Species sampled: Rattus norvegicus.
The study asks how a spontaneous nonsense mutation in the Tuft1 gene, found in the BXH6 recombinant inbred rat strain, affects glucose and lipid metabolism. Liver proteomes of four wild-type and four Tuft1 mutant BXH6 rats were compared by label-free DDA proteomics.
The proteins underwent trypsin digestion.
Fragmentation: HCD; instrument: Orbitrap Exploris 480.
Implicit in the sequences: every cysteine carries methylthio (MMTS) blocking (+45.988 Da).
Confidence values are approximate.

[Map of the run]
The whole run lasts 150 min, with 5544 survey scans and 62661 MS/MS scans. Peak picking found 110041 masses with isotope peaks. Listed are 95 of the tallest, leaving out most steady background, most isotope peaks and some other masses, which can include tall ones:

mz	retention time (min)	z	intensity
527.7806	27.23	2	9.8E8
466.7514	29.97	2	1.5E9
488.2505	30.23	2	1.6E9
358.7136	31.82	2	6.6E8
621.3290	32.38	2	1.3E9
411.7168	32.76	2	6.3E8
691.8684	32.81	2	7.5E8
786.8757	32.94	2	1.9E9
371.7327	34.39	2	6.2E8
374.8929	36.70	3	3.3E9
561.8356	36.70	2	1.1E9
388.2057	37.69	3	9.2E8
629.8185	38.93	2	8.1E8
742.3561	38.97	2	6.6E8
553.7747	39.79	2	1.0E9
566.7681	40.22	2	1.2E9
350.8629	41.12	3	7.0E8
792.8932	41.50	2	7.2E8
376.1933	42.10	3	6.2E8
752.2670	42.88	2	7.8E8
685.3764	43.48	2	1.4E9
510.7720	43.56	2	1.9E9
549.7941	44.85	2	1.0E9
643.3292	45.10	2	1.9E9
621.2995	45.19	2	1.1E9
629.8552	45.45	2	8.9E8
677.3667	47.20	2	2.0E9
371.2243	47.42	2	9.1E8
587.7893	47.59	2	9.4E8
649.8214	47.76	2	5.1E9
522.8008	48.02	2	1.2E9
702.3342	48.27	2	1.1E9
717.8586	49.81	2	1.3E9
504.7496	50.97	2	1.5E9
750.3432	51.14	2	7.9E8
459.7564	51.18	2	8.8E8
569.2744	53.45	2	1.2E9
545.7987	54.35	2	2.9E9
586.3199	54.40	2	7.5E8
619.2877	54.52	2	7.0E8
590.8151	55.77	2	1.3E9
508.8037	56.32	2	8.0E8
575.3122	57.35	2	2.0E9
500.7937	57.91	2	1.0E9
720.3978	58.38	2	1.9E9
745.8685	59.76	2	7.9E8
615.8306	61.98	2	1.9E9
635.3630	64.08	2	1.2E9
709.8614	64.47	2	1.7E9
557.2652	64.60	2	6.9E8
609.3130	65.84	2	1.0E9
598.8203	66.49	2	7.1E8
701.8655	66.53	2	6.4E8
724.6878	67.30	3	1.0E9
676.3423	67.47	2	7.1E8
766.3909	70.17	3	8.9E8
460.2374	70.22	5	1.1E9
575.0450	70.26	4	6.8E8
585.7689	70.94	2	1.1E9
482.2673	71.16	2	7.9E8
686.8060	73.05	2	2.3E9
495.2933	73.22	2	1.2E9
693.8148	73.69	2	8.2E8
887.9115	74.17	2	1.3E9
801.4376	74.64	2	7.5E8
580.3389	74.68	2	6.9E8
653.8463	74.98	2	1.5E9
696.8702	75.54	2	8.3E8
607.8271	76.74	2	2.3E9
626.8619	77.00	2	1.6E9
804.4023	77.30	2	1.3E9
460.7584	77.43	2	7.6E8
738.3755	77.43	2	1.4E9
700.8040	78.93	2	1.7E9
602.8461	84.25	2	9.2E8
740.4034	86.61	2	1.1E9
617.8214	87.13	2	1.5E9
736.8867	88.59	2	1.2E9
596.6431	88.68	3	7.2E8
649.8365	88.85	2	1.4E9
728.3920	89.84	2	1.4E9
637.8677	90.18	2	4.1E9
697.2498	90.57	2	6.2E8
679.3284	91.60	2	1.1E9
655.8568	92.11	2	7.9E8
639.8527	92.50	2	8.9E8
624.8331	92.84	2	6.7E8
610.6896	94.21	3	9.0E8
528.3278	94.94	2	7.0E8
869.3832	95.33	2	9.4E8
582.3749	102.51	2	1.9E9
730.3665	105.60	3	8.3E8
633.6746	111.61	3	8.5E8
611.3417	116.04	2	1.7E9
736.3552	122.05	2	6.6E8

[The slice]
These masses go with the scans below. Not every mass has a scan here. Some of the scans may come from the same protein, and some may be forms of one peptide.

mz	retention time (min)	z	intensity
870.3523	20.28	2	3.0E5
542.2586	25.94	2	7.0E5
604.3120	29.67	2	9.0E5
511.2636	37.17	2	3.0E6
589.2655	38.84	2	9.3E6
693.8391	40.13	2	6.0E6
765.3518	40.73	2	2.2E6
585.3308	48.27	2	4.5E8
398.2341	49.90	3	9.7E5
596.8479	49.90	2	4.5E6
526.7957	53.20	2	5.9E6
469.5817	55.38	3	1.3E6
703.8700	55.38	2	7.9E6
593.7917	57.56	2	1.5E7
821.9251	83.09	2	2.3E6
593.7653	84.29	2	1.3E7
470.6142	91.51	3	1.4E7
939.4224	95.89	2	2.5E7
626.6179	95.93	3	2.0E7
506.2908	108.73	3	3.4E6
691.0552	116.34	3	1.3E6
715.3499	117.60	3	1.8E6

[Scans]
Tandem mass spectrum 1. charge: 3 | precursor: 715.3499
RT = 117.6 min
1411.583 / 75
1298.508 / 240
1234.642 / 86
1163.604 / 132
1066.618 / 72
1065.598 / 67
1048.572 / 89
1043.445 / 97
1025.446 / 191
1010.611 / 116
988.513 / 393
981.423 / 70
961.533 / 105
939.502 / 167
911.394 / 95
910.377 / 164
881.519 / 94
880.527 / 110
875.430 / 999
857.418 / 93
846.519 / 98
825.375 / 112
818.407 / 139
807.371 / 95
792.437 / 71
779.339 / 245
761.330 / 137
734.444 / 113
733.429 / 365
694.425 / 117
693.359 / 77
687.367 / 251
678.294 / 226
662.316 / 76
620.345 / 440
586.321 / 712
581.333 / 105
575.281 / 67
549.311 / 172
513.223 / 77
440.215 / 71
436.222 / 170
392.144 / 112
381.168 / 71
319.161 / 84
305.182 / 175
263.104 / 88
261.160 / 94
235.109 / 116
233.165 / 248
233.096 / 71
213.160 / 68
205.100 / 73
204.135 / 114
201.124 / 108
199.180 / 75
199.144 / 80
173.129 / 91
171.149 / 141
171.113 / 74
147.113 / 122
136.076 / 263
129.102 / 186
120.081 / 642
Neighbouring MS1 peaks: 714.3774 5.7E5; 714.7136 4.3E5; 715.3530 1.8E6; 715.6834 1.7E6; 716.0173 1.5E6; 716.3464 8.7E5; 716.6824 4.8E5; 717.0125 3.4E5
Ranked matches:
#1 KADCTITMADSDLLALMTGK, probable, 90%
From: Sterol carrier protein 2 (Scp2, P11915)
Peak identities: 147.113 y(1), 204.135 y(2), 305.182 y(3), 436.222 y(4), 549.311 y(5), 620.345 y(6), 733.429 y(7), 846.519 y(8), 961.533 y(9), 1048.572 y(10), 1163.604 y(11), 1234.642 y(12), 678.294 b(6), 779.339 b(7), 910.377 b(8), 981.423 b(9), 1298.508 b(12), 1411.583 b(13), 129.102 y(1)-H2O, 761.330 b(7)-H2O, 381.168 b(7)-H2O^2+

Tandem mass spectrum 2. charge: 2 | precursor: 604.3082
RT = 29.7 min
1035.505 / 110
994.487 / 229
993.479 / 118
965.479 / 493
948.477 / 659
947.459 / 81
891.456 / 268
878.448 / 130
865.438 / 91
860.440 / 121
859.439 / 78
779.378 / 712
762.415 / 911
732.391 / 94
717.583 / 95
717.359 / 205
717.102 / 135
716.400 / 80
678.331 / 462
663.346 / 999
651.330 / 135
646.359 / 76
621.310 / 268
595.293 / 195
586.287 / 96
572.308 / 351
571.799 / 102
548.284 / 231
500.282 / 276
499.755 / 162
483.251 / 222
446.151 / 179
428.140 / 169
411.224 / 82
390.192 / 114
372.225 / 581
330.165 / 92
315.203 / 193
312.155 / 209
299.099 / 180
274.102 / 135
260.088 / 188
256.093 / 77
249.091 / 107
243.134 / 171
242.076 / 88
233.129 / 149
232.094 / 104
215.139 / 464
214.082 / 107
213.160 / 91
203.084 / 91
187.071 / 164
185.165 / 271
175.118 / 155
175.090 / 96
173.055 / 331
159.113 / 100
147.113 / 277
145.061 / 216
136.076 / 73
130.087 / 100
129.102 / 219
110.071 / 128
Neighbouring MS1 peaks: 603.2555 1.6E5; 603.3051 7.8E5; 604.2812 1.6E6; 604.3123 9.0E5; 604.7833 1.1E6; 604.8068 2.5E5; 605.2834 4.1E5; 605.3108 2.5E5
Ranked matches:
#1 EISVTGPPHDR, confident, 99%
From: Interferon-induced, double-stranded RNA-activated protein kinase (Eif2ak2, Q63184)
Peak identities: 175.118 y(1), 621.310 y(5), 678.331 y(6), 779.378 y(7), 390.192 y(7)^2+, 878.448 y(8), 965.479 y(9), 243.134 b(2), 330.165 b(3), 860.440 y(8)-H2O, 312.155 b(3)-H2O, 411.224 b(4)-H2O, 215.139 a(2), 110.071 imm. H

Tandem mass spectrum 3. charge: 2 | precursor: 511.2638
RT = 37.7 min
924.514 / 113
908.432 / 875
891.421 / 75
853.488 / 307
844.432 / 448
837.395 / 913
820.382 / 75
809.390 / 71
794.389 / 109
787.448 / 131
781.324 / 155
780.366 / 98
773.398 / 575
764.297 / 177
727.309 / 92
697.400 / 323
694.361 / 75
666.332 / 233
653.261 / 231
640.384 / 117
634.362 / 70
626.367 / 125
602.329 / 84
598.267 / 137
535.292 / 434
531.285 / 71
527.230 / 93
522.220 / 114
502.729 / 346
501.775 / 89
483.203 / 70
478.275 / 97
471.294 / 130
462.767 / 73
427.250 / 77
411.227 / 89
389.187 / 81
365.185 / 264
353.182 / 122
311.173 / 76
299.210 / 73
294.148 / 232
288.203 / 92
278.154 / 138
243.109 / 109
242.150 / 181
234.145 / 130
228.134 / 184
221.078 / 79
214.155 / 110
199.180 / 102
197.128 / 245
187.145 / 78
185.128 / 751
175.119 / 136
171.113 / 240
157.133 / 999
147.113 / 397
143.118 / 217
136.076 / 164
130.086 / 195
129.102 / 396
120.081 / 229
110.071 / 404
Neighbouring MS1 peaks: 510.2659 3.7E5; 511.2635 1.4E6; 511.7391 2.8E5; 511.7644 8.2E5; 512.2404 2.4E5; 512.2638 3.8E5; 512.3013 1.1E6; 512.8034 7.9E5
Ranked matches:
#1 IAGNMGLAM(+15.99)K, confident, 99%
From: Sterol carrier protein 2 (Scp2, P11915)
Peak identities: 147.113 y(1), 294.148 y(2), 365.185 y(3), 535.292 y(5), 666.332 y(6), 837.395 y(8), 908.432 y(9), 185.128 b(2), 242.150 b(3), 129.102 y(1)-H2O, 130.086 y(1)-NH3, 471.294 y(5)-CH4SO, 602.329 y(6)-CH4SO, 773.398 y(8)-CH4SO, 844.432 y(9)-CH4SO, 527.230 b(6)-NH3, 157.133 a(2), 214.155 a(3), 143.118 int. GL-CO, 171.113 int. GL, 243.109 int. AGN, 389.187 int. GLAM(+15.99)

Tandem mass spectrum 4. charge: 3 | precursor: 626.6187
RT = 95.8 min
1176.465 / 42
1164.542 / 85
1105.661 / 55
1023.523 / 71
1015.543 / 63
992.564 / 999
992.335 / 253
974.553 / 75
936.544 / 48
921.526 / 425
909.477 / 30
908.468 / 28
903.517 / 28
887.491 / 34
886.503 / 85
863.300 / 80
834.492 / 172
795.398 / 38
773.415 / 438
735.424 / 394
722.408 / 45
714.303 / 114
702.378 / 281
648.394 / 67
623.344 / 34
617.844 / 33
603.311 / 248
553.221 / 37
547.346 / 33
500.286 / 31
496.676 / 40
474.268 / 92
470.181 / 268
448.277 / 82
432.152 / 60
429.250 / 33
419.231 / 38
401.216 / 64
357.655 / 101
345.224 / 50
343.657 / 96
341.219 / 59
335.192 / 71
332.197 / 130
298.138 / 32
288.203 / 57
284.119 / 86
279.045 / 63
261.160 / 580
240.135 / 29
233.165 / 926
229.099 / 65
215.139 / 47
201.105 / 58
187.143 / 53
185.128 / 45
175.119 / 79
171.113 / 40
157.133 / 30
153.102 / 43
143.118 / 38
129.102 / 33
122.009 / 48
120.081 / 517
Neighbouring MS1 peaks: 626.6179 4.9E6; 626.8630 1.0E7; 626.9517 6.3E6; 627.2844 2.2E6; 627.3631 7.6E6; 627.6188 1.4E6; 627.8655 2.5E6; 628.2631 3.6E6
Ranked matches:
#1 HSMNPFCEIAVEEAVR, confident, 99%
From: Electron transfer flavoprotein subunit beta (Etfb, Q68FU3)
Peak identities: 175.119 y(1), 345.224 y(3), 474.268 y(4), 603.311 y(5), 702.378 y(6), 773.415 y(7), 886.503 y(8), 1015.543 y(9), 1164.542 y(10), 470.181 b(4), 284.119 b(5)^2+, 714.303 b(6), 357.655 b(6)^2+, 863.300 b(7), 432.152 b(7)^2+, 992.335 b(8), 496.676 b(8)^2+, 553.221 b(9)^2+, 1176.465 b(10), 120.081 imm. F
Probable second peptide in the scan: FLASVSTVLTSK [z=2] - 261.160 b(2), 332.197 b(3), 335.192 y(3), 419.231 b(4), 448.277 y(4), 547.346 y(5), 648.394 y(6), 735.424 y(7), 834.492 y(8), 921.526 y(9), 992.564 y(10)

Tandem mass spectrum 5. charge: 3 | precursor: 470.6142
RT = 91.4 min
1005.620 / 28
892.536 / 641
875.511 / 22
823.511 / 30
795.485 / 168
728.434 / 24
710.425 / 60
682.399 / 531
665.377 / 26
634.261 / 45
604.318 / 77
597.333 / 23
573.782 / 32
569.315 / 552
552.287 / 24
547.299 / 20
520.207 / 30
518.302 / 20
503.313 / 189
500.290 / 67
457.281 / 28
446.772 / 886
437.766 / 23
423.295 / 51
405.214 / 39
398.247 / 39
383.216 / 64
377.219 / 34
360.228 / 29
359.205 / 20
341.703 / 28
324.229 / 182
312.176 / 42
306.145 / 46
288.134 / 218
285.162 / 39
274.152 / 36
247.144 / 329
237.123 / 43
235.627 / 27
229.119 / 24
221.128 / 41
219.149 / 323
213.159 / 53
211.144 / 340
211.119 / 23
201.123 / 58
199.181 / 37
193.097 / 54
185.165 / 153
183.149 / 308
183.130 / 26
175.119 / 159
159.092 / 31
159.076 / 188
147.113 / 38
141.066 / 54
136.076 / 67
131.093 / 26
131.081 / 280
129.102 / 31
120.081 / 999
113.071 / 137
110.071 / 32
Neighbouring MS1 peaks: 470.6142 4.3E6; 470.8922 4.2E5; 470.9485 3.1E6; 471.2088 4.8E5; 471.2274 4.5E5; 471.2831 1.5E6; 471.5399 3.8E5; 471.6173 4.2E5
Ranked matches:
#1 GTFVIPLLVSAHR, confident, 99%
From: unspecific monooxygenase (Cyp2t1, E9PSZ7)
Peak identities: 175.119 y(1), 312.176 y(2), 383.216 y(3), 235.627 y(4)^2+, 569.315 y(5), 285.162 y(5)^2+, 682.399 y(6), 341.703 y(6)^2+, 795.485 y(7), 398.247 y(7)^2+, 892.536 y(8), 446.772 y(8)^2+, 1005.620 y(9), 503.313 y(9)^2+, 159.076 b(2), 306.145 b(3), 405.214 b(4), 518.302 b(5), 728.434 b(7), 552.287 y(5)-NH3, 665.377 y(6)-NH3, 875.511 y(8)-NH3, 437.766 y(8)-H2O^2+, 141.066 b(2)-H2O, 288.134 b(3)-H2O, 500.290 b(5)-H2O, 597.333 b(6)-H2O, 710.425 b(7)-H2O, 823.511 b(8)-H2O, 131.081 a(2), 377.219 a(4), 183.149 int. IP-CO, 185.165 int. VI-CO, 211.144 int. IP, 213.159 int. VI, 219.149 int. FV-CO, 247.144 int. FV, 324.229 int. IPL, 360.228 int. FVI, 423.295 int. VIPL, 457.281 int. FVIP, 110.071 imm. H, 120.081 imm. F

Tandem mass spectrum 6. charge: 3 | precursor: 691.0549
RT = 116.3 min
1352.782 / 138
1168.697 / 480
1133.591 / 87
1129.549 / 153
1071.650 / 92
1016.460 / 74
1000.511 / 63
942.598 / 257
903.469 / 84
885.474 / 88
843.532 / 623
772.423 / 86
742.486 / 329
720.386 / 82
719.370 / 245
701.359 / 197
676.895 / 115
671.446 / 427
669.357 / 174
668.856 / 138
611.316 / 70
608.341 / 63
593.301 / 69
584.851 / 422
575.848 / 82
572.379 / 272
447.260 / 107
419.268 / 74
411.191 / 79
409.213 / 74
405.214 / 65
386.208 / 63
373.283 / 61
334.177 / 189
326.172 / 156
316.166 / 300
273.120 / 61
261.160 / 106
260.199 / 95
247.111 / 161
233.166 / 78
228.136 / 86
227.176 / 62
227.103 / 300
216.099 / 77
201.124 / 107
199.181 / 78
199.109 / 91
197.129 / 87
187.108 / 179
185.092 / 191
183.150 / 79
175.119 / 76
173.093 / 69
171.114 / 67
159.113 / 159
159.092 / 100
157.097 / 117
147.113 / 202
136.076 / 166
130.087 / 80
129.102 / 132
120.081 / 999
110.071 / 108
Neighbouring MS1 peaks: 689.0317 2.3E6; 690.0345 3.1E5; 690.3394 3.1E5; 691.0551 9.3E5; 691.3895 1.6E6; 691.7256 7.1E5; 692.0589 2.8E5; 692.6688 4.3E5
Ranked matches:
#1 VSFLGSQPSPEVTAVAQLLK, confident, 99%
From: COMM domain-containing protein 5 (Commd5, Q9ERR2)
Peak identities: 147.113 y(1), 260.199 y(2), 373.283 y(3), 572.379 y(5), 671.446 y(6), 742.486 y(7), 843.532 y(8), 942.598 y(9), 1071.650 y(10), 1168.697 y(11), 584.851 y(11)^2+, 1352.782 y(13), 676.895 y(13)^2+, 187.108 b(2), 334.177 b(3), 447.260 b(4), 719.370 b(7), 903.469 b(9), 1000.511 b(10), 1129.549 b(11), 129.102 y(1)-H2O, 130.087 y(1)-NH3, 575.848 y(11)-H2O^2+, 316.166 b(3)-H2O, 701.359 b(7)-H2O, 159.113 a(2), 419.268 a(4), 157.097 int. PS-CO, 171.114 int. LG, 173.093 int. TA, 185.092 int. PS, 199.109 int. PE-CO, 199.181 int. LL-CO, 201.124 int. VT, 216.099 int. SQ, 227.103 int. PE, 227.176 int. LL, 233.166 int. FL-CO, 261.160 int. FL, 273.120 int. GSQ, 326.172 int. PEV, 405.214 int. SFLG, 411.191 int. PSPE, 120.081 imm. F

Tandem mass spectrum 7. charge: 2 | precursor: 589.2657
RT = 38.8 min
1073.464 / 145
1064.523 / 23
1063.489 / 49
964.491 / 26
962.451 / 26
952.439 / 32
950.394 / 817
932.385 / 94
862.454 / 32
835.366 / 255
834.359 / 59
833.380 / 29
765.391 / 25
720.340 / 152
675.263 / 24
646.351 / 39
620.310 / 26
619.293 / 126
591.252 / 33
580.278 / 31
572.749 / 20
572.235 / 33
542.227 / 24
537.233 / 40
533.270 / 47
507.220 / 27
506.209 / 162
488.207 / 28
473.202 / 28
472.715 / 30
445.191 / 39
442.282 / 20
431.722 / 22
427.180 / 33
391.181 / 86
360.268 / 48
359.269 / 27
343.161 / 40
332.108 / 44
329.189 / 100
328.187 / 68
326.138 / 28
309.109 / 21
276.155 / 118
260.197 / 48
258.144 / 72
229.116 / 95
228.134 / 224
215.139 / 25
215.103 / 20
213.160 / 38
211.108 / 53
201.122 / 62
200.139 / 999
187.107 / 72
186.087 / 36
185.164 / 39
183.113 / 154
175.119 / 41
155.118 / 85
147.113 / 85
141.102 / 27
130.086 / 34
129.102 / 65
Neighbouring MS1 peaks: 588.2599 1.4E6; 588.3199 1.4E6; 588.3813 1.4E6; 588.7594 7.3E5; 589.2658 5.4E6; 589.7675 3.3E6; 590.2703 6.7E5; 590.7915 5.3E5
Ranked matches:
#1 NLDDTIDDEK, confident, 99%
From: a variant or close relative of Polyadenylate-binding protein 1 (Pabpc1, Q9EPH8)
Peak identities: 147.113 y(1), 276.155 y(2), 391.181 y(3), 506.209 y(4), 619.293 y(5), 720.340 y(6), 835.366 y(7), 950.394 y(8), 228.134 b(2), 343.161 b(3), 129.102 y(1)-H2O, 130.086 y(1)-NH3, 258.144 y(2)-H2O, 932.385 y(8)-H2O, 211.108 b(2)-NH3, 326.138 b(3)-NH3, 200.139 a(2), 201.122 int. LD-CO, 215.139 int. TI, 229.116 int. LD, 332.108 int. DDT, 445.191 int. LDDT

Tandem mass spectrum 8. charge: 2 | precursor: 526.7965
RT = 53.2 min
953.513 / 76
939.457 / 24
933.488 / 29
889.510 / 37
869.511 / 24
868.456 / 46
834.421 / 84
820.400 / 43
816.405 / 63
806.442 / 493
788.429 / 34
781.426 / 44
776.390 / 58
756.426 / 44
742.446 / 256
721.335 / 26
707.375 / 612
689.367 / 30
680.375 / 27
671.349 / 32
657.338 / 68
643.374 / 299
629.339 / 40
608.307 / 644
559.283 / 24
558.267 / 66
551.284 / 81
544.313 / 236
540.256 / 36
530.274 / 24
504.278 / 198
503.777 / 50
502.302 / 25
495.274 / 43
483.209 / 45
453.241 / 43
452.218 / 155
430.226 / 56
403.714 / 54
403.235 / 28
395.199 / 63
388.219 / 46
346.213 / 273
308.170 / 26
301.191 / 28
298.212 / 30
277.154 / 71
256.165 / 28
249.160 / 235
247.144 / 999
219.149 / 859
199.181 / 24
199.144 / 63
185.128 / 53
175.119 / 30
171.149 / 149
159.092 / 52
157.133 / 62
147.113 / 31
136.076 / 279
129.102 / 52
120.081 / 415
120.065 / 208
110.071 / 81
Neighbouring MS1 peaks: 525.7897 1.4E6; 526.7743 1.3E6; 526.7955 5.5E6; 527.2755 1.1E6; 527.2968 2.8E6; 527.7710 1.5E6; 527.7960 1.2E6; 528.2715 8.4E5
Ranked matches:
#1 VFVVGVGM(+15.99)TK, confident, 99%
From: Sterol carrier protein 2 (Scp2, P11915)
Peak identities: 147.113 y(1), 395.199 y(3), 452.218 y(4), 551.284 y(5), 608.307 y(6), 707.375 y(7), 806.442 y(8), 953.513 y(9), 247.144 b(2), 346.213 b(3), 502.302 b(5), 129.102 y(1)-H2O, 388.219 y(4)-CH4SO, 643.374 y(7)-CH4SO, 689.367 y(7)-H2O, 742.446 y(8)-CH4SO, 788.429 y(8)-H2O, 889.510 y(9)-CH4SO, 219.149 a(2), 171.149 int. VV-CO, 199.144 int. VV, 256.165 int. VVG, 403.235 int. FVVG, 120.081 imm. F

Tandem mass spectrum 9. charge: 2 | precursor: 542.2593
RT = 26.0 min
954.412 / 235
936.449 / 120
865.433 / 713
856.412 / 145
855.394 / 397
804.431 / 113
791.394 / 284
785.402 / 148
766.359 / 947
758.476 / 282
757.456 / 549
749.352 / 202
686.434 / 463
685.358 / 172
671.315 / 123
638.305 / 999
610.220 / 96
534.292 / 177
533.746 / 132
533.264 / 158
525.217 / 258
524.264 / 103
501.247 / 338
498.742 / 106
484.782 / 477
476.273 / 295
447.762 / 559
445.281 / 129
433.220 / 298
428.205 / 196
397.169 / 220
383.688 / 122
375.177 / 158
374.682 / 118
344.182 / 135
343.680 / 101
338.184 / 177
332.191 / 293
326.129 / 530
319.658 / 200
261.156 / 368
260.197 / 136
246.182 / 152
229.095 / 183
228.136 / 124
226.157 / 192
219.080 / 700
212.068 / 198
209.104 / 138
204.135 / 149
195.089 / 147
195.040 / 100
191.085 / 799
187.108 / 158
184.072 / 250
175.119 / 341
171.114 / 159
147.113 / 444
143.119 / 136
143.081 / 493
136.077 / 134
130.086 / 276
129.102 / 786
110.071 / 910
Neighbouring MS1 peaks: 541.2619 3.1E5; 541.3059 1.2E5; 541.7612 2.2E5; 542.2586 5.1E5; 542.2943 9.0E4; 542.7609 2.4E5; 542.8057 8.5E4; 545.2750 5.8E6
Ranked matches:
#1 SMVQHYYR, confident, 99%
From: small monomeric GTPase (Rab33b, A6JV69)
Peak identities: 175.119 y(1), 338.184 y(2), 501.247 y(3), 638.305 y(4), 319.658 y(4)^2+, 766.359 y(5), 383.688 y(5)^2+, 865.433 y(6), 433.220 y(6)^2+, 498.742 y(7)^2+, 219.080 b(2), 375.177 y(5)-NH3^2+, 191.085 a(2), 533.746 prec-NH3^2+, 110.071 imm. H, 136.077 imm. Y

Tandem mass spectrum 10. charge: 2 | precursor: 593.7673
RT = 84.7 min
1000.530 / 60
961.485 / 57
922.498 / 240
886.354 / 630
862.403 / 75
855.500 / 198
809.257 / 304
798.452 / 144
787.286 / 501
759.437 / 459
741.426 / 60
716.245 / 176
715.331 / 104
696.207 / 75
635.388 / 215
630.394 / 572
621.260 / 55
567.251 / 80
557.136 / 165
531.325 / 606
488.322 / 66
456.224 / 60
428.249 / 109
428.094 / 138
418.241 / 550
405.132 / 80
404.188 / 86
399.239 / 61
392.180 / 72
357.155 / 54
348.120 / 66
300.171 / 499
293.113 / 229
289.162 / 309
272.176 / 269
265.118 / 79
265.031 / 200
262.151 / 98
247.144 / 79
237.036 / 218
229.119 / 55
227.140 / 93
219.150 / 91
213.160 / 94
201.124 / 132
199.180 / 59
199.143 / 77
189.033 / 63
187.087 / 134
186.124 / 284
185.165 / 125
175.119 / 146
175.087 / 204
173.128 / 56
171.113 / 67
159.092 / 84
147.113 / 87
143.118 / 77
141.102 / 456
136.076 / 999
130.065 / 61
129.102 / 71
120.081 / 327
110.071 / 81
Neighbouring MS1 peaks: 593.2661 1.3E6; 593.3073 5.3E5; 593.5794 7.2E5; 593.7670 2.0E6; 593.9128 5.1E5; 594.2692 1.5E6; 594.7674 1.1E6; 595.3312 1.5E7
Ranked matches:
#1 DCYEVLGVSR, confident, 99%
From: DnaJ homolog subfamily C member 25 (Dnajc25, Q5BJW9)
Peak identities: 175.119 y(1), 262.151 y(2), 418.241 y(4), 531.325 y(5), 630.394 y(6), 759.437 y(7), 922.498 y(8), 265.031 b(2), 428.094 b(3), 557.136 b(4), 741.426 y(7)-H2O, 237.036 a(2), 392.180 int. YEV, 136.076 imm. Y

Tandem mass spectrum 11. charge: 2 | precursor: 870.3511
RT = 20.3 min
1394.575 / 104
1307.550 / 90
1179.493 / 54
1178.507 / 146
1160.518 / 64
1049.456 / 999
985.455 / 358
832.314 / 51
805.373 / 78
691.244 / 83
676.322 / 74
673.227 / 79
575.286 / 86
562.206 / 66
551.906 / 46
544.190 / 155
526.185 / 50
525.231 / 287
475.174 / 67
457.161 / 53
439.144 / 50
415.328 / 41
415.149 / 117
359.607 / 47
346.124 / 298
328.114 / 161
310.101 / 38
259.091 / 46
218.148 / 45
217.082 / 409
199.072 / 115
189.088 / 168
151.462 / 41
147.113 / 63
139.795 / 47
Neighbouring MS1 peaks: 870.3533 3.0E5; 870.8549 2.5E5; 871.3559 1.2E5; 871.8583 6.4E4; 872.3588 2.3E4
Ranked matches:
#1 SEESEEPM(+15.99)ETDQNAK, confident, 99%
From: Heat shock 70 kDa protein 4 (Hspa4, O88600)
Peak identities: 147.113 y(1), 218.148 y(2), 575.286 y(5), 676.322 y(6), 805.373 y(7), 1049.456 y(9), 525.231 y(9)^2+, 1178.507 y(10), 1307.550 y(11), 1394.575 y(12), 217.082 b(2), 346.124 b(3), 562.206 b(5), 691.244 b(6), 985.455 y(9)-CH4SO, 199.072 b(2)-H2O, 328.114 b(3)-H2O, 415.149 b(4)-H2O, 544.190 b(5)-H2O, 673.227 b(6)-H2O, 189.088 a(2), 259.091 int. EE

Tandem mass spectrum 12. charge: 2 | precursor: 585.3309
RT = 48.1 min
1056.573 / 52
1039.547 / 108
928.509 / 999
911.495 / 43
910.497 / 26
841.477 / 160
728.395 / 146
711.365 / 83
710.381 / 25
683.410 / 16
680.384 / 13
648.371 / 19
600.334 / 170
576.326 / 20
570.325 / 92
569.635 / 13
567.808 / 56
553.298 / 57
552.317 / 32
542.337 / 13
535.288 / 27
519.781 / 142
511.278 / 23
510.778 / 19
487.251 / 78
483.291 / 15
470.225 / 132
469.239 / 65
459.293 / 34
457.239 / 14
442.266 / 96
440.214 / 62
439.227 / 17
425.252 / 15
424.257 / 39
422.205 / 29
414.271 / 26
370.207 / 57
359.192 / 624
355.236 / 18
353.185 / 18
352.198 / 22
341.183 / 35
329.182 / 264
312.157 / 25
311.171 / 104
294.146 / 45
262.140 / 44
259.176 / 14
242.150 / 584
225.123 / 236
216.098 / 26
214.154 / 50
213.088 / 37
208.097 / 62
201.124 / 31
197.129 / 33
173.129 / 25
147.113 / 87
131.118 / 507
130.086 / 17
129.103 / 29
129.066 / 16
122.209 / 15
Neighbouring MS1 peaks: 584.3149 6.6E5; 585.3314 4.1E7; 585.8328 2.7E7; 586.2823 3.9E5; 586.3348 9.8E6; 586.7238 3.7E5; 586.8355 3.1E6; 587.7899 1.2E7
Ranked matches:
#1 LQSLQLQPDK, confident, 99%
From: Sterol carrier protein 2 (Scp2, P11915)
Peak identities: 147.113 y(1), 262.140 y(2), 359.192 y(3), 487.251 y(4), 600.334 y(5), 728.395 y(6), 841.477 y(7), 928.509 y(8), 1056.573 y(9), 242.150 b(2), 329.182 b(3), 442.266 b(4), 570.325 b(5), 683.410 b(6), 129.103 y(1)-H2O, 130.086 y(1)-NH3, 341.183 y(3)-H2O, 469.239 y(4)-H2O, 470.225 y(4)-NH3, 710.381 y(6)-H2O, 711.365 y(6)-NH3, 910.497 y(8)-H2O, 1039.547 y(9)-NH3, 519.781 y(9)-H2O^2+, 225.123 b(2)-NH3, 311.171 b(3)-H2O, 312.157 b(3)-NH3, 424.257 b(4)-H2O, 552.317 b(5)-H2O, 553.298 b(5)-NH3, 214.154 a(2), 414.271 a(4), 576.326 prec-H2O^2+, 173.129 int. SL-CO, 201.124 int. SL, 213.088 int. PD, 216.098 int. QS, 355.236 int. LQL, 370.207 int. QLQ, 457.239 int. QSLQ, 483.291 int. LQLQ

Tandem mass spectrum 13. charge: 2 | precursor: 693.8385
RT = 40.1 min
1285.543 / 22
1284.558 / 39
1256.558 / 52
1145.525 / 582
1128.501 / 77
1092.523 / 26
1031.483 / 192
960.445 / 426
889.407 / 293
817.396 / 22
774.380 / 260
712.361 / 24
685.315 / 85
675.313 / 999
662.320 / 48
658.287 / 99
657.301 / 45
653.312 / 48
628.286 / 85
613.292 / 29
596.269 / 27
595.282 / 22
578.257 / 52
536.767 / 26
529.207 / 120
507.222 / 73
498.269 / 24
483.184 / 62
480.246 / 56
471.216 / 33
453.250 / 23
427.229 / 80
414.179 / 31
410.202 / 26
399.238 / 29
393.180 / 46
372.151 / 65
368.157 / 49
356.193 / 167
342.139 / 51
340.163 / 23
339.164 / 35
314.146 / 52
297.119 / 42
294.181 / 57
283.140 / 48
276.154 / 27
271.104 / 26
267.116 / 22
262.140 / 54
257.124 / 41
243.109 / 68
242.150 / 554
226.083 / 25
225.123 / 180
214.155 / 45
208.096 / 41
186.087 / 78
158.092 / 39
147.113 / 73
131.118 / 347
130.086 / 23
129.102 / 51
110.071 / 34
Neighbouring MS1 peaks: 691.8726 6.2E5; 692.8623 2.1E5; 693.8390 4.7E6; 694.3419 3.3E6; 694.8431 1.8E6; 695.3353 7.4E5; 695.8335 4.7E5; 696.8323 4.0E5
Ranked matches:
#1 LQNAADVPANMDK, confident, 99%
From: Cytosolic purine 5'-nucleotidase (Nt5c2, D3ZMY7)
Peak identities: 147.113 y(1), 262.140 y(2), 393.180 y(3), 507.222 y(4), 578.257 y(5), 675.313 y(6), 774.380 y(7), 889.407 y(8), 960.445 y(9), 1031.483 y(10), 1145.525 y(11), 242.150 b(2), 356.193 b(3), 427.229 b(4), 498.269 b(5), 613.292 b(6), 712.361 b(7), 129.102 y(1)-H2O, 130.086 y(1)-NH3, 657.301 y(6)-H2O, 658.287 y(6)-NH3, 1128.501 y(11)-NH3, 1256.558 y(12)-NH3, 628.286 y(12)-H2O^2+, 225.123 b(2)-NH3, 339.164 b(3)-NH3, 410.202 b(4)-NH3, 595.282 b(6)-H2O, 596.269 b(6)-NH3, 214.155 a(2), 158.092 int. NA-CO, 186.087 int. NA, 243.109 int. QN, 257.124 int. NAA, 283.140 int. PAN, 314.146 int. QNA, 372.151 int. NAAD, 414.179 int. PANM, 529.207 int. PANMD

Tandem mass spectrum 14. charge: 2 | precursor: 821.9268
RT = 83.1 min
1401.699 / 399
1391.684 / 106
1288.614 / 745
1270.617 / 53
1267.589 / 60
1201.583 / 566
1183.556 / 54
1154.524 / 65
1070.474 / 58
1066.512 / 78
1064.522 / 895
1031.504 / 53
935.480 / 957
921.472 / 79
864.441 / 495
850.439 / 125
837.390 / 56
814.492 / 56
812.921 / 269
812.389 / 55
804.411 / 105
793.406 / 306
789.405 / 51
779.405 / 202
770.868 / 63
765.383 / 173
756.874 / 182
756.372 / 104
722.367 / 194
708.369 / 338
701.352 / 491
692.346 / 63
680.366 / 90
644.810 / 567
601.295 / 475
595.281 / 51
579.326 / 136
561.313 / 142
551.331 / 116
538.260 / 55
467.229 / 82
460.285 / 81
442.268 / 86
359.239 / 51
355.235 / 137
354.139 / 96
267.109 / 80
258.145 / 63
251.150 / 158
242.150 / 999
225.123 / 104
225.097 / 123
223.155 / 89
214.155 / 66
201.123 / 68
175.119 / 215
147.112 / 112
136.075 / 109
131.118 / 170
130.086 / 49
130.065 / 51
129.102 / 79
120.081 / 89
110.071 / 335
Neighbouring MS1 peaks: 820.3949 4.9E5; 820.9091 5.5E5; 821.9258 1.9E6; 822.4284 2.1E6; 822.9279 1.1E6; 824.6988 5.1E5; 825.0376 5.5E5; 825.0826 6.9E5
Ranked matches:
#1 LQISHEAAACITALR, confident, 99%
From: ATP-dependent RNA helicase A (Dhx9, A0A8I6ABZ7)
Peak identities: 175.119 y(1), 359.239 y(3), 460.285 y(4), 722.367 y(6), 793.406 y(7), 864.441 y(8), 935.480 y(9), 1064.522 y(10), 1201.583 y(11), 601.295 y(11)^2+, 1288.614 y(12), 644.810 y(12)^2+, 1401.699 y(13), 701.352 y(13)^2+, 765.383 y(14)^2+, 242.150 b(2), 355.235 b(3), 442.268 b(4), 579.326 b(5), 708.369 b(6), 779.405 b(7), 850.439 b(8), 921.472 b(9), 1070.474 b(10), 1183.556 b(11), 692.346 y(13)-H2O^2+, 756.372 y(14)-H2O^2+, 756.874 y(14)-NH3^2+, 225.123 b(2)-NH3, 561.313 b(5)-H2O, 1267.589 b(12)-NH3, 214.155 a(2), 551.331 a(5), 812.921 prec-H2O^2+, 201.123 int. IS, 225.097 int. SH, 267.109 int. HE, 354.139 int. SHE, 110.071 imm. H

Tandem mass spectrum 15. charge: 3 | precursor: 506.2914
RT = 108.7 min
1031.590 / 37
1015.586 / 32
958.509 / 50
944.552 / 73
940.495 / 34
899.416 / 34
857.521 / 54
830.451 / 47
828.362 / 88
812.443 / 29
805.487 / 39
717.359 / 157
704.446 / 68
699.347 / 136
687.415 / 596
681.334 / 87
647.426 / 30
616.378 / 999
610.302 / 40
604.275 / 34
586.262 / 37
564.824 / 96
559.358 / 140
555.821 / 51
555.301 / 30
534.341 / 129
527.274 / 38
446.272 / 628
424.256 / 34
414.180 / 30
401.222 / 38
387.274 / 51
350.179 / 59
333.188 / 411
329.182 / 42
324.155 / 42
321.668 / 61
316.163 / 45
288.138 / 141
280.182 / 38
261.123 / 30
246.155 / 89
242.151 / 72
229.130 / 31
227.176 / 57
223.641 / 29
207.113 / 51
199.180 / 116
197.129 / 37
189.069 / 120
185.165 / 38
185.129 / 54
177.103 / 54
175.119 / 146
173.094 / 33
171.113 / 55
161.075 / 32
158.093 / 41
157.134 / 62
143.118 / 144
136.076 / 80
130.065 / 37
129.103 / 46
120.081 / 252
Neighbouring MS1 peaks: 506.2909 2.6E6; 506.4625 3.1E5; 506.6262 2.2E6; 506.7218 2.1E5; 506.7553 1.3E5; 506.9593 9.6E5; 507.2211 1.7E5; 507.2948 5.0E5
Ranked matches:
#1 MGVITASGLAGLLSAR, confident, 99%
From: MICOS complex subunit (Apool, A6IV95)
Peak identities: 175.119 y(1), 246.155 y(2), 333.188 y(3), 446.272 y(4), 223.641 y(4)^2+, 559.358 y(5), 280.182 y(5)^2+, 616.378 y(6), 687.415 y(7), 857.521 y(9), 944.552 y(10), 1015.586 y(11), 189.069 b(2), 288.138 b(3), 401.222 b(4), 717.359 b(8), 830.451 b(9), 958.509 b(11), 158.093 y(1)-NH3, 229.130 y(2)-NH3, 316.163 y(3)-NH3, 555.301 b(6)-H2O, 699.347 b(8)-H2O, 940.495 b(11)-H2O, 161.075 a(2), 143.118 int. GL-CO, 157.134 int. LA-CO, 171.113 int. GL, 173.094 int. TA, 185.129 int. LA, 199.180 int. LL-CO, 227.176 int. LL, 242.151 int. GLA, 329.182 int. ASGL

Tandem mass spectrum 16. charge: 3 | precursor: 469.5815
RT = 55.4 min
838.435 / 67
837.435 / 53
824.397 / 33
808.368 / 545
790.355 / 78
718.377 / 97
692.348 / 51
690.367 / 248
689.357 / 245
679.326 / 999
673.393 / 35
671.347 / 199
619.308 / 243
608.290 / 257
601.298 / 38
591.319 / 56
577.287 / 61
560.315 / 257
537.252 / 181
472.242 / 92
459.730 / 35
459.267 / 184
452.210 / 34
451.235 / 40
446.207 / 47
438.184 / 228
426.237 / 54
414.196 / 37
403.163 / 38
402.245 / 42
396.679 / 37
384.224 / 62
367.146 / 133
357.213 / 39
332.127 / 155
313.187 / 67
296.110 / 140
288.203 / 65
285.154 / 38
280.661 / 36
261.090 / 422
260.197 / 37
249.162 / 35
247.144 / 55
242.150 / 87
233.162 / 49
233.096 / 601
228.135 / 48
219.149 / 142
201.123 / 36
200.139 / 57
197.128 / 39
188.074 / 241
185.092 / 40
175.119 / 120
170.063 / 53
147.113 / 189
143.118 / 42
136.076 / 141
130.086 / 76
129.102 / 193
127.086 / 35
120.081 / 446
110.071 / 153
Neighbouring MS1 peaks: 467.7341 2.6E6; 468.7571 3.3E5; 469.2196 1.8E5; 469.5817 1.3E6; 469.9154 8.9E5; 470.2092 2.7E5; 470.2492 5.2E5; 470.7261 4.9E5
Ranked matches:
#1 KLDDFVETGNIR, confident, 99%
From: Lysosome membrane protein 2 (Scarb2, P27615)
Peak identities: 175.119 y(1), 288.203 y(2), 402.245 y(3), 459.267 y(4), 560.315 y(5), 280.661 y(5)^2+, 689.357 y(6), 357.213 b(3), 472.242 b(4), 619.308 b(5), 718.377 b(6), 671.347 y(6)-H2O, 601.298 b(5)-H2O, 285.154 int. GNI, 120.081 imm. F

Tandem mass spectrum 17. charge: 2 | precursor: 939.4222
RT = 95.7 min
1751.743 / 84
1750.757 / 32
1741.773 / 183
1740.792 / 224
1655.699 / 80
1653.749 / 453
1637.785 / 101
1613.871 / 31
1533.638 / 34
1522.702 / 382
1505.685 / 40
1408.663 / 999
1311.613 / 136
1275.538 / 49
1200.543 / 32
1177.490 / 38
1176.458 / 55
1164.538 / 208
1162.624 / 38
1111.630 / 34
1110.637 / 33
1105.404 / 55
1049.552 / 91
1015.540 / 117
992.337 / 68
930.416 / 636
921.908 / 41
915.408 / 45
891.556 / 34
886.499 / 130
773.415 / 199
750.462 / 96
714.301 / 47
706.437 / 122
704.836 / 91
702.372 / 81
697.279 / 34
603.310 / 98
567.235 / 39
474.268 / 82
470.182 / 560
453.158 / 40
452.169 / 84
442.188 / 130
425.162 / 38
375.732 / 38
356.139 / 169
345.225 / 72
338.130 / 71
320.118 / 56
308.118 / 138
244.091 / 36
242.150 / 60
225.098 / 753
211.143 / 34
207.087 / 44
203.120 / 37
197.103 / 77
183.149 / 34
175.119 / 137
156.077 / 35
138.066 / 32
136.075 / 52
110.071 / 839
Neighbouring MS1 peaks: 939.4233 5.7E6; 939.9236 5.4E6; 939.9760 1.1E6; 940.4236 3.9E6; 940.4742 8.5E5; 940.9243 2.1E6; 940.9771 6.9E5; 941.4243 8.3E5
The same neutral mass as scan 4, at another charge and at about the same time. The peaks in common include scan 4's y(3), y(4), y(5), y(6), y(7), y(8), y(9) and y(10).
Ranked matches:
#1 HSMNPFCEIAVEEAVR, confident, 99%
From: Electron transfer flavoprotein subunit beta (Etfb, Q68FU3)
Peak identities: 175.119 y(1), 345.225 y(3), 474.268 y(4), 603.310 y(5), 702.372 y(6), 773.415 y(7), 886.499 y(8), 1015.540 y(9), 1164.538 y(10), 1311.613 y(11), 1408.663 y(12), 704.836 y(12)^2+, 1522.702 y(13), 1653.749 y(14), 1740.792 y(15), 225.098 b(2), 356.139 b(3), 470.182 b(4), 567.235 b(5), 714.301 b(6), 992.337 b(8), 1176.458 b(10), 1275.538 b(11), 1505.685 y(13)-NH3, 207.087 b(2)-H2O, 338.130 b(3)-H2O, 452.169 b(4)-H2O, 453.158 b(4)-NH3, 697.279 b(6)-NH3, 197.103 a(2), 442.188 a(4), 930.416 prec-H2O^2+, 110.071 imm. H

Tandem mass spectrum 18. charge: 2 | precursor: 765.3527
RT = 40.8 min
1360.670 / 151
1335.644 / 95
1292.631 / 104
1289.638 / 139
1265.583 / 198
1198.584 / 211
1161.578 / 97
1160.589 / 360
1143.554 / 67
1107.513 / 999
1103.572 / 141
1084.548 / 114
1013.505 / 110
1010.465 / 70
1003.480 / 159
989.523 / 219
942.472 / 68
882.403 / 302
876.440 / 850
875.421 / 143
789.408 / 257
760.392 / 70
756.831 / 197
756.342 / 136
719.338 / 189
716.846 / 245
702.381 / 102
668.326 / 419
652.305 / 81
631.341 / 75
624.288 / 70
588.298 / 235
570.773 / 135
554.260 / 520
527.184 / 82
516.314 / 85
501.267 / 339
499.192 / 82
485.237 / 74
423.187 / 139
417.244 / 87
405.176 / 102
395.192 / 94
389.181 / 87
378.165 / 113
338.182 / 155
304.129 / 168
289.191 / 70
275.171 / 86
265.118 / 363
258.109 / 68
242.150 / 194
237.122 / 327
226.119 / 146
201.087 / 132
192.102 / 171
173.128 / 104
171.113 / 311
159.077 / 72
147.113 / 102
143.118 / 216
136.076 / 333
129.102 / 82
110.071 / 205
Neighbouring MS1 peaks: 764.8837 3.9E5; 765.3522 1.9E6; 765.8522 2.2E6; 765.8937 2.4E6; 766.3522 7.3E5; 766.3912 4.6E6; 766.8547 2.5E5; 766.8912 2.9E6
Ranked matches:
#1 YTGTPQYMSPEQK, confident, 99%
From: Interferon-induced, double-stranded RNA-activated protein kinase (Eif2ak2, Q63184)
Peak identities: 147.113 y(1), 275.171 y(2), 501.267 y(4), 588.298 y(5), 719.338 y(6), 882.403 y(7), 1010.465 y(8), 1107.513 y(9), 554.260 y(9)^2+, 1265.583 y(11), 265.118 b(2), 423.187 b(4), 129.102 y(1)-H2O, 624.288 y(11)-H2O^2+, 304.129 b(3)-H2O, 405.176 b(4)-H2O, 237.122 a(2), 395.192 a(4), 756.342 prec-H2O^2+, 756.831 prec-NH3^2+, 159.077 int. TG, 226.119 int. PQ, 258.109 int. EQ, 389.181 int. PQY, 136.076 imm. Y

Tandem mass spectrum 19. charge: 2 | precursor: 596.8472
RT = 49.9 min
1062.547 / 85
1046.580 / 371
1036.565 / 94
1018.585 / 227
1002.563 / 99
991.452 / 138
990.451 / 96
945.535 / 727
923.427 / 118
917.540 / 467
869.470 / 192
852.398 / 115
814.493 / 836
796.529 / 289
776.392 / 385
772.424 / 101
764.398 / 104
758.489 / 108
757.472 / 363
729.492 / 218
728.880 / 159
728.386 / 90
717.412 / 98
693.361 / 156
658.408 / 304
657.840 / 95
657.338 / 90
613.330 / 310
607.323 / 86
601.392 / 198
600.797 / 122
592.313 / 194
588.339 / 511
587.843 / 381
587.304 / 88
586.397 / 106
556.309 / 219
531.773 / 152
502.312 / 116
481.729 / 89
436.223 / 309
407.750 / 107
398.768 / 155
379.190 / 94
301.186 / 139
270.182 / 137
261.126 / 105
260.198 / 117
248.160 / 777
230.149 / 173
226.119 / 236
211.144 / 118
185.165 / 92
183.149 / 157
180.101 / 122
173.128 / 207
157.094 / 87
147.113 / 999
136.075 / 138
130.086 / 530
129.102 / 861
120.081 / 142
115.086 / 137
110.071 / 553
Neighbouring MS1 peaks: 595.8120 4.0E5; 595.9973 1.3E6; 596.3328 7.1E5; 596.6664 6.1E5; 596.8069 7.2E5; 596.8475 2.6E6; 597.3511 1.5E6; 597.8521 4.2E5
Ranked matches:
#1 RVFVVGVGMTK, confident, 99%
From: Sterol carrier protein 2 (Scp2, P11915)
Peak identities: 147.113 y(1), 248.160 y(2), 436.223 y(4), 592.313 y(6), 502.312 b(4), 658.408 b(6), 757.472 b(7), 814.493 b(8), 407.750 b(8)^2+, 945.535 b(9), 1046.580 b(10), 129.102 y(1)-H2O, 130.086 y(1)-NH3, 230.149 y(2)-H2O, 917.540 a(9), 1018.585 a(10), 587.843 prec-H2O^2+, 588.339 prec-NH3^2+, 120.081 imm. F

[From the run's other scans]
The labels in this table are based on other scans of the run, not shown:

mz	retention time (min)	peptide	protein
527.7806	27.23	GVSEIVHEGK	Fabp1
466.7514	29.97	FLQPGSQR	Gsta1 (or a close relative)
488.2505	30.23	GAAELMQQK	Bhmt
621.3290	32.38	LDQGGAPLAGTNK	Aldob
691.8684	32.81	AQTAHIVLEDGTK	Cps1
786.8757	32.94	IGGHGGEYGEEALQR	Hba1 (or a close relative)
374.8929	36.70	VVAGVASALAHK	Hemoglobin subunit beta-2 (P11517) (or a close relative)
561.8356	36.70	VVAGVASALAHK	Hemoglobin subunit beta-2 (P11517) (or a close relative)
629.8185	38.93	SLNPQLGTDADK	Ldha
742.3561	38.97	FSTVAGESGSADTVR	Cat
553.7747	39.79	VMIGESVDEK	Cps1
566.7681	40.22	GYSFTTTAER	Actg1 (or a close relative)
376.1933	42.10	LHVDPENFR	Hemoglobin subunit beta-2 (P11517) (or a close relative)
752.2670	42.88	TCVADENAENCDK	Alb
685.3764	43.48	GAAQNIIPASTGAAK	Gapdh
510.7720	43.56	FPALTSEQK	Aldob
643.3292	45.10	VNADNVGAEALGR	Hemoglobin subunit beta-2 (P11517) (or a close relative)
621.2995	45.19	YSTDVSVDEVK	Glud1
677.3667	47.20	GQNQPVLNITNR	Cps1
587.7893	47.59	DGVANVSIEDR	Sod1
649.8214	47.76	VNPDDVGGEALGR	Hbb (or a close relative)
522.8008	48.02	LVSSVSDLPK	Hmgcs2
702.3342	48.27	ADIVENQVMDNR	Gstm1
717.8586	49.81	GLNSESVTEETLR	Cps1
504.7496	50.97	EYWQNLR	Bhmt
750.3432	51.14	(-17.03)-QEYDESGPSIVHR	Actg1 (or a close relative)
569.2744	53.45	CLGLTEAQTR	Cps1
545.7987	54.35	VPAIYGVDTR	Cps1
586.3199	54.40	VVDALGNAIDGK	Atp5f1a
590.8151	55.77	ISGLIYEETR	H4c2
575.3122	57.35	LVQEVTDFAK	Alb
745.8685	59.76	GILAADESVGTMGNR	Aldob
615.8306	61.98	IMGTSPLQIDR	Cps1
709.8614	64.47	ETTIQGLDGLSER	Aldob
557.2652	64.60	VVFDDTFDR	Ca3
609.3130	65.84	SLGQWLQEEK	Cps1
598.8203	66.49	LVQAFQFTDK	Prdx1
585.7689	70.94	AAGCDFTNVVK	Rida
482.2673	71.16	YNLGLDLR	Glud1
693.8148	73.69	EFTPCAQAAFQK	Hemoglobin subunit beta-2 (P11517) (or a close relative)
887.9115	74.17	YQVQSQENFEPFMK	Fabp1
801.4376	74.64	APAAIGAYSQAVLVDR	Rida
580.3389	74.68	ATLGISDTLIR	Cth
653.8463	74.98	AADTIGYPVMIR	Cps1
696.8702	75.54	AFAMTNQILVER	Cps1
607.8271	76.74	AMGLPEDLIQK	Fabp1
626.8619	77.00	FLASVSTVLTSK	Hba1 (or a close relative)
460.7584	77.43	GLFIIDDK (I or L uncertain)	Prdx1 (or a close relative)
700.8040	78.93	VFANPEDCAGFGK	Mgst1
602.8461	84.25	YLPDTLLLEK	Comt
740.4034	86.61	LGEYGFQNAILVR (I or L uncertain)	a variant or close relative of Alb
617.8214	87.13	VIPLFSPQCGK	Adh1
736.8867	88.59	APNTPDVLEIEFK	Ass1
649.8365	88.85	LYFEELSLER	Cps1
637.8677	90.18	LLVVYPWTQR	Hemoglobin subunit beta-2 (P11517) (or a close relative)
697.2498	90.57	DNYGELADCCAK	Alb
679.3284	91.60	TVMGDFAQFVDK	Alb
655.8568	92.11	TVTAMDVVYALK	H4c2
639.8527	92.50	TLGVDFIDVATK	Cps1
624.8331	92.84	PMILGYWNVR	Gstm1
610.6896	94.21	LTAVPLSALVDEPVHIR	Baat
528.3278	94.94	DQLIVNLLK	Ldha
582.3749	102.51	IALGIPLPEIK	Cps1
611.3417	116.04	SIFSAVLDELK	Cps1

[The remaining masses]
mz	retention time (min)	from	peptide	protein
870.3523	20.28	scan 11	SEESEEPM(+15.99)ETDQNAK	Hspa4
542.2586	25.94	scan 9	SMVQHYYR	Rab33b
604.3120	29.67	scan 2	EISVTGPPHDR	Eif2ak2
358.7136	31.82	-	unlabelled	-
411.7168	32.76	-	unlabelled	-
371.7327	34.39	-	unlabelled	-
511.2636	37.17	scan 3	IAGNMGLAM(+15.99)K	Scp2
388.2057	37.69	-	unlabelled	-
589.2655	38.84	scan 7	NLDDTIDDEK	a variant or close relative of Pabpc1
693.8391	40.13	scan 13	LQNAADVPANMDK	Nt5c2
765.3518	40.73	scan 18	YTGTPQYMSPEQK	Eif2ak2
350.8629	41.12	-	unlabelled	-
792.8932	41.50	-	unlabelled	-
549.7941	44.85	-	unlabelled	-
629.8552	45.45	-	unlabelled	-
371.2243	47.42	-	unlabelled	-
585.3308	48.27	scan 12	LQSLQLQPDK	Scp2
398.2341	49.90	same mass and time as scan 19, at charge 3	RVFVVGVGMTK	Scp2
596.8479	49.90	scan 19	RVFVVGVGMTK	Scp2
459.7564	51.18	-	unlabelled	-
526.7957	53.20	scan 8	VFVVGVGM(+15.99)TK	Scp2
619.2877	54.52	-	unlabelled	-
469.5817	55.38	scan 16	KLDDFVETGNIR	Scarb2
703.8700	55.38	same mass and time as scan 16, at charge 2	KLDDFVETGNIR	Scarb2
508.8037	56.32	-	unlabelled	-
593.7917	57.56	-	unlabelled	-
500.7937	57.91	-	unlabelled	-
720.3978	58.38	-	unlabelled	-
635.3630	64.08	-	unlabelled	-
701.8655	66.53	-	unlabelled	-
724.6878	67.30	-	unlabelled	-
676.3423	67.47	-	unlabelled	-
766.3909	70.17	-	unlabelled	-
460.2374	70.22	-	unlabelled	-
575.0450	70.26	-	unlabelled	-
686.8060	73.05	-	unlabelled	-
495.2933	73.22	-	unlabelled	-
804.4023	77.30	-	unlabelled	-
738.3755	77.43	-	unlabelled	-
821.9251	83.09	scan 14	LQISHEAAACITALR	Dhx9
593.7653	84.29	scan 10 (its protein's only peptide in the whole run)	DCYEVLGVSR	Dnajc25 (rests on one peptide)
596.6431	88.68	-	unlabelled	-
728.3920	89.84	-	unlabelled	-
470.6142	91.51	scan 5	GTFVIPLLVSAHR	Cyp2t1
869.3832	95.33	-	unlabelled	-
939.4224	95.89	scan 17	HSMNPFCEIAVEEAVR	Etfb
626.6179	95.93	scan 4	HSMNPFCEIAVEEAVR	Etfb
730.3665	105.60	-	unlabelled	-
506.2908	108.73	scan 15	MGVITASGLAGLLSAR	Apool
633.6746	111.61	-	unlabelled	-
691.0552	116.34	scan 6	VSFLGSQPSPEVTAVAQLLK	Commd5
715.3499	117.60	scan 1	KADCTITMADSDLLALMTGK	Scp2
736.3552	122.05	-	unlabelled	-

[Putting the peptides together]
- Scans 1, 3, 8, 12 and 19: 5 peptides of Sterol carrier protein 2 (Scp2, P11915). These scans cover residues 13-23, 492-511 and 525-544 of its 547 residues.
- Scans 2 and 18: 2 peptides of Interferon-induced, double-stranded RNA-activated protein kinase (Eif2ak2, Q63184). These scans cover residues 28-38 and 408-420 of its 513 residues.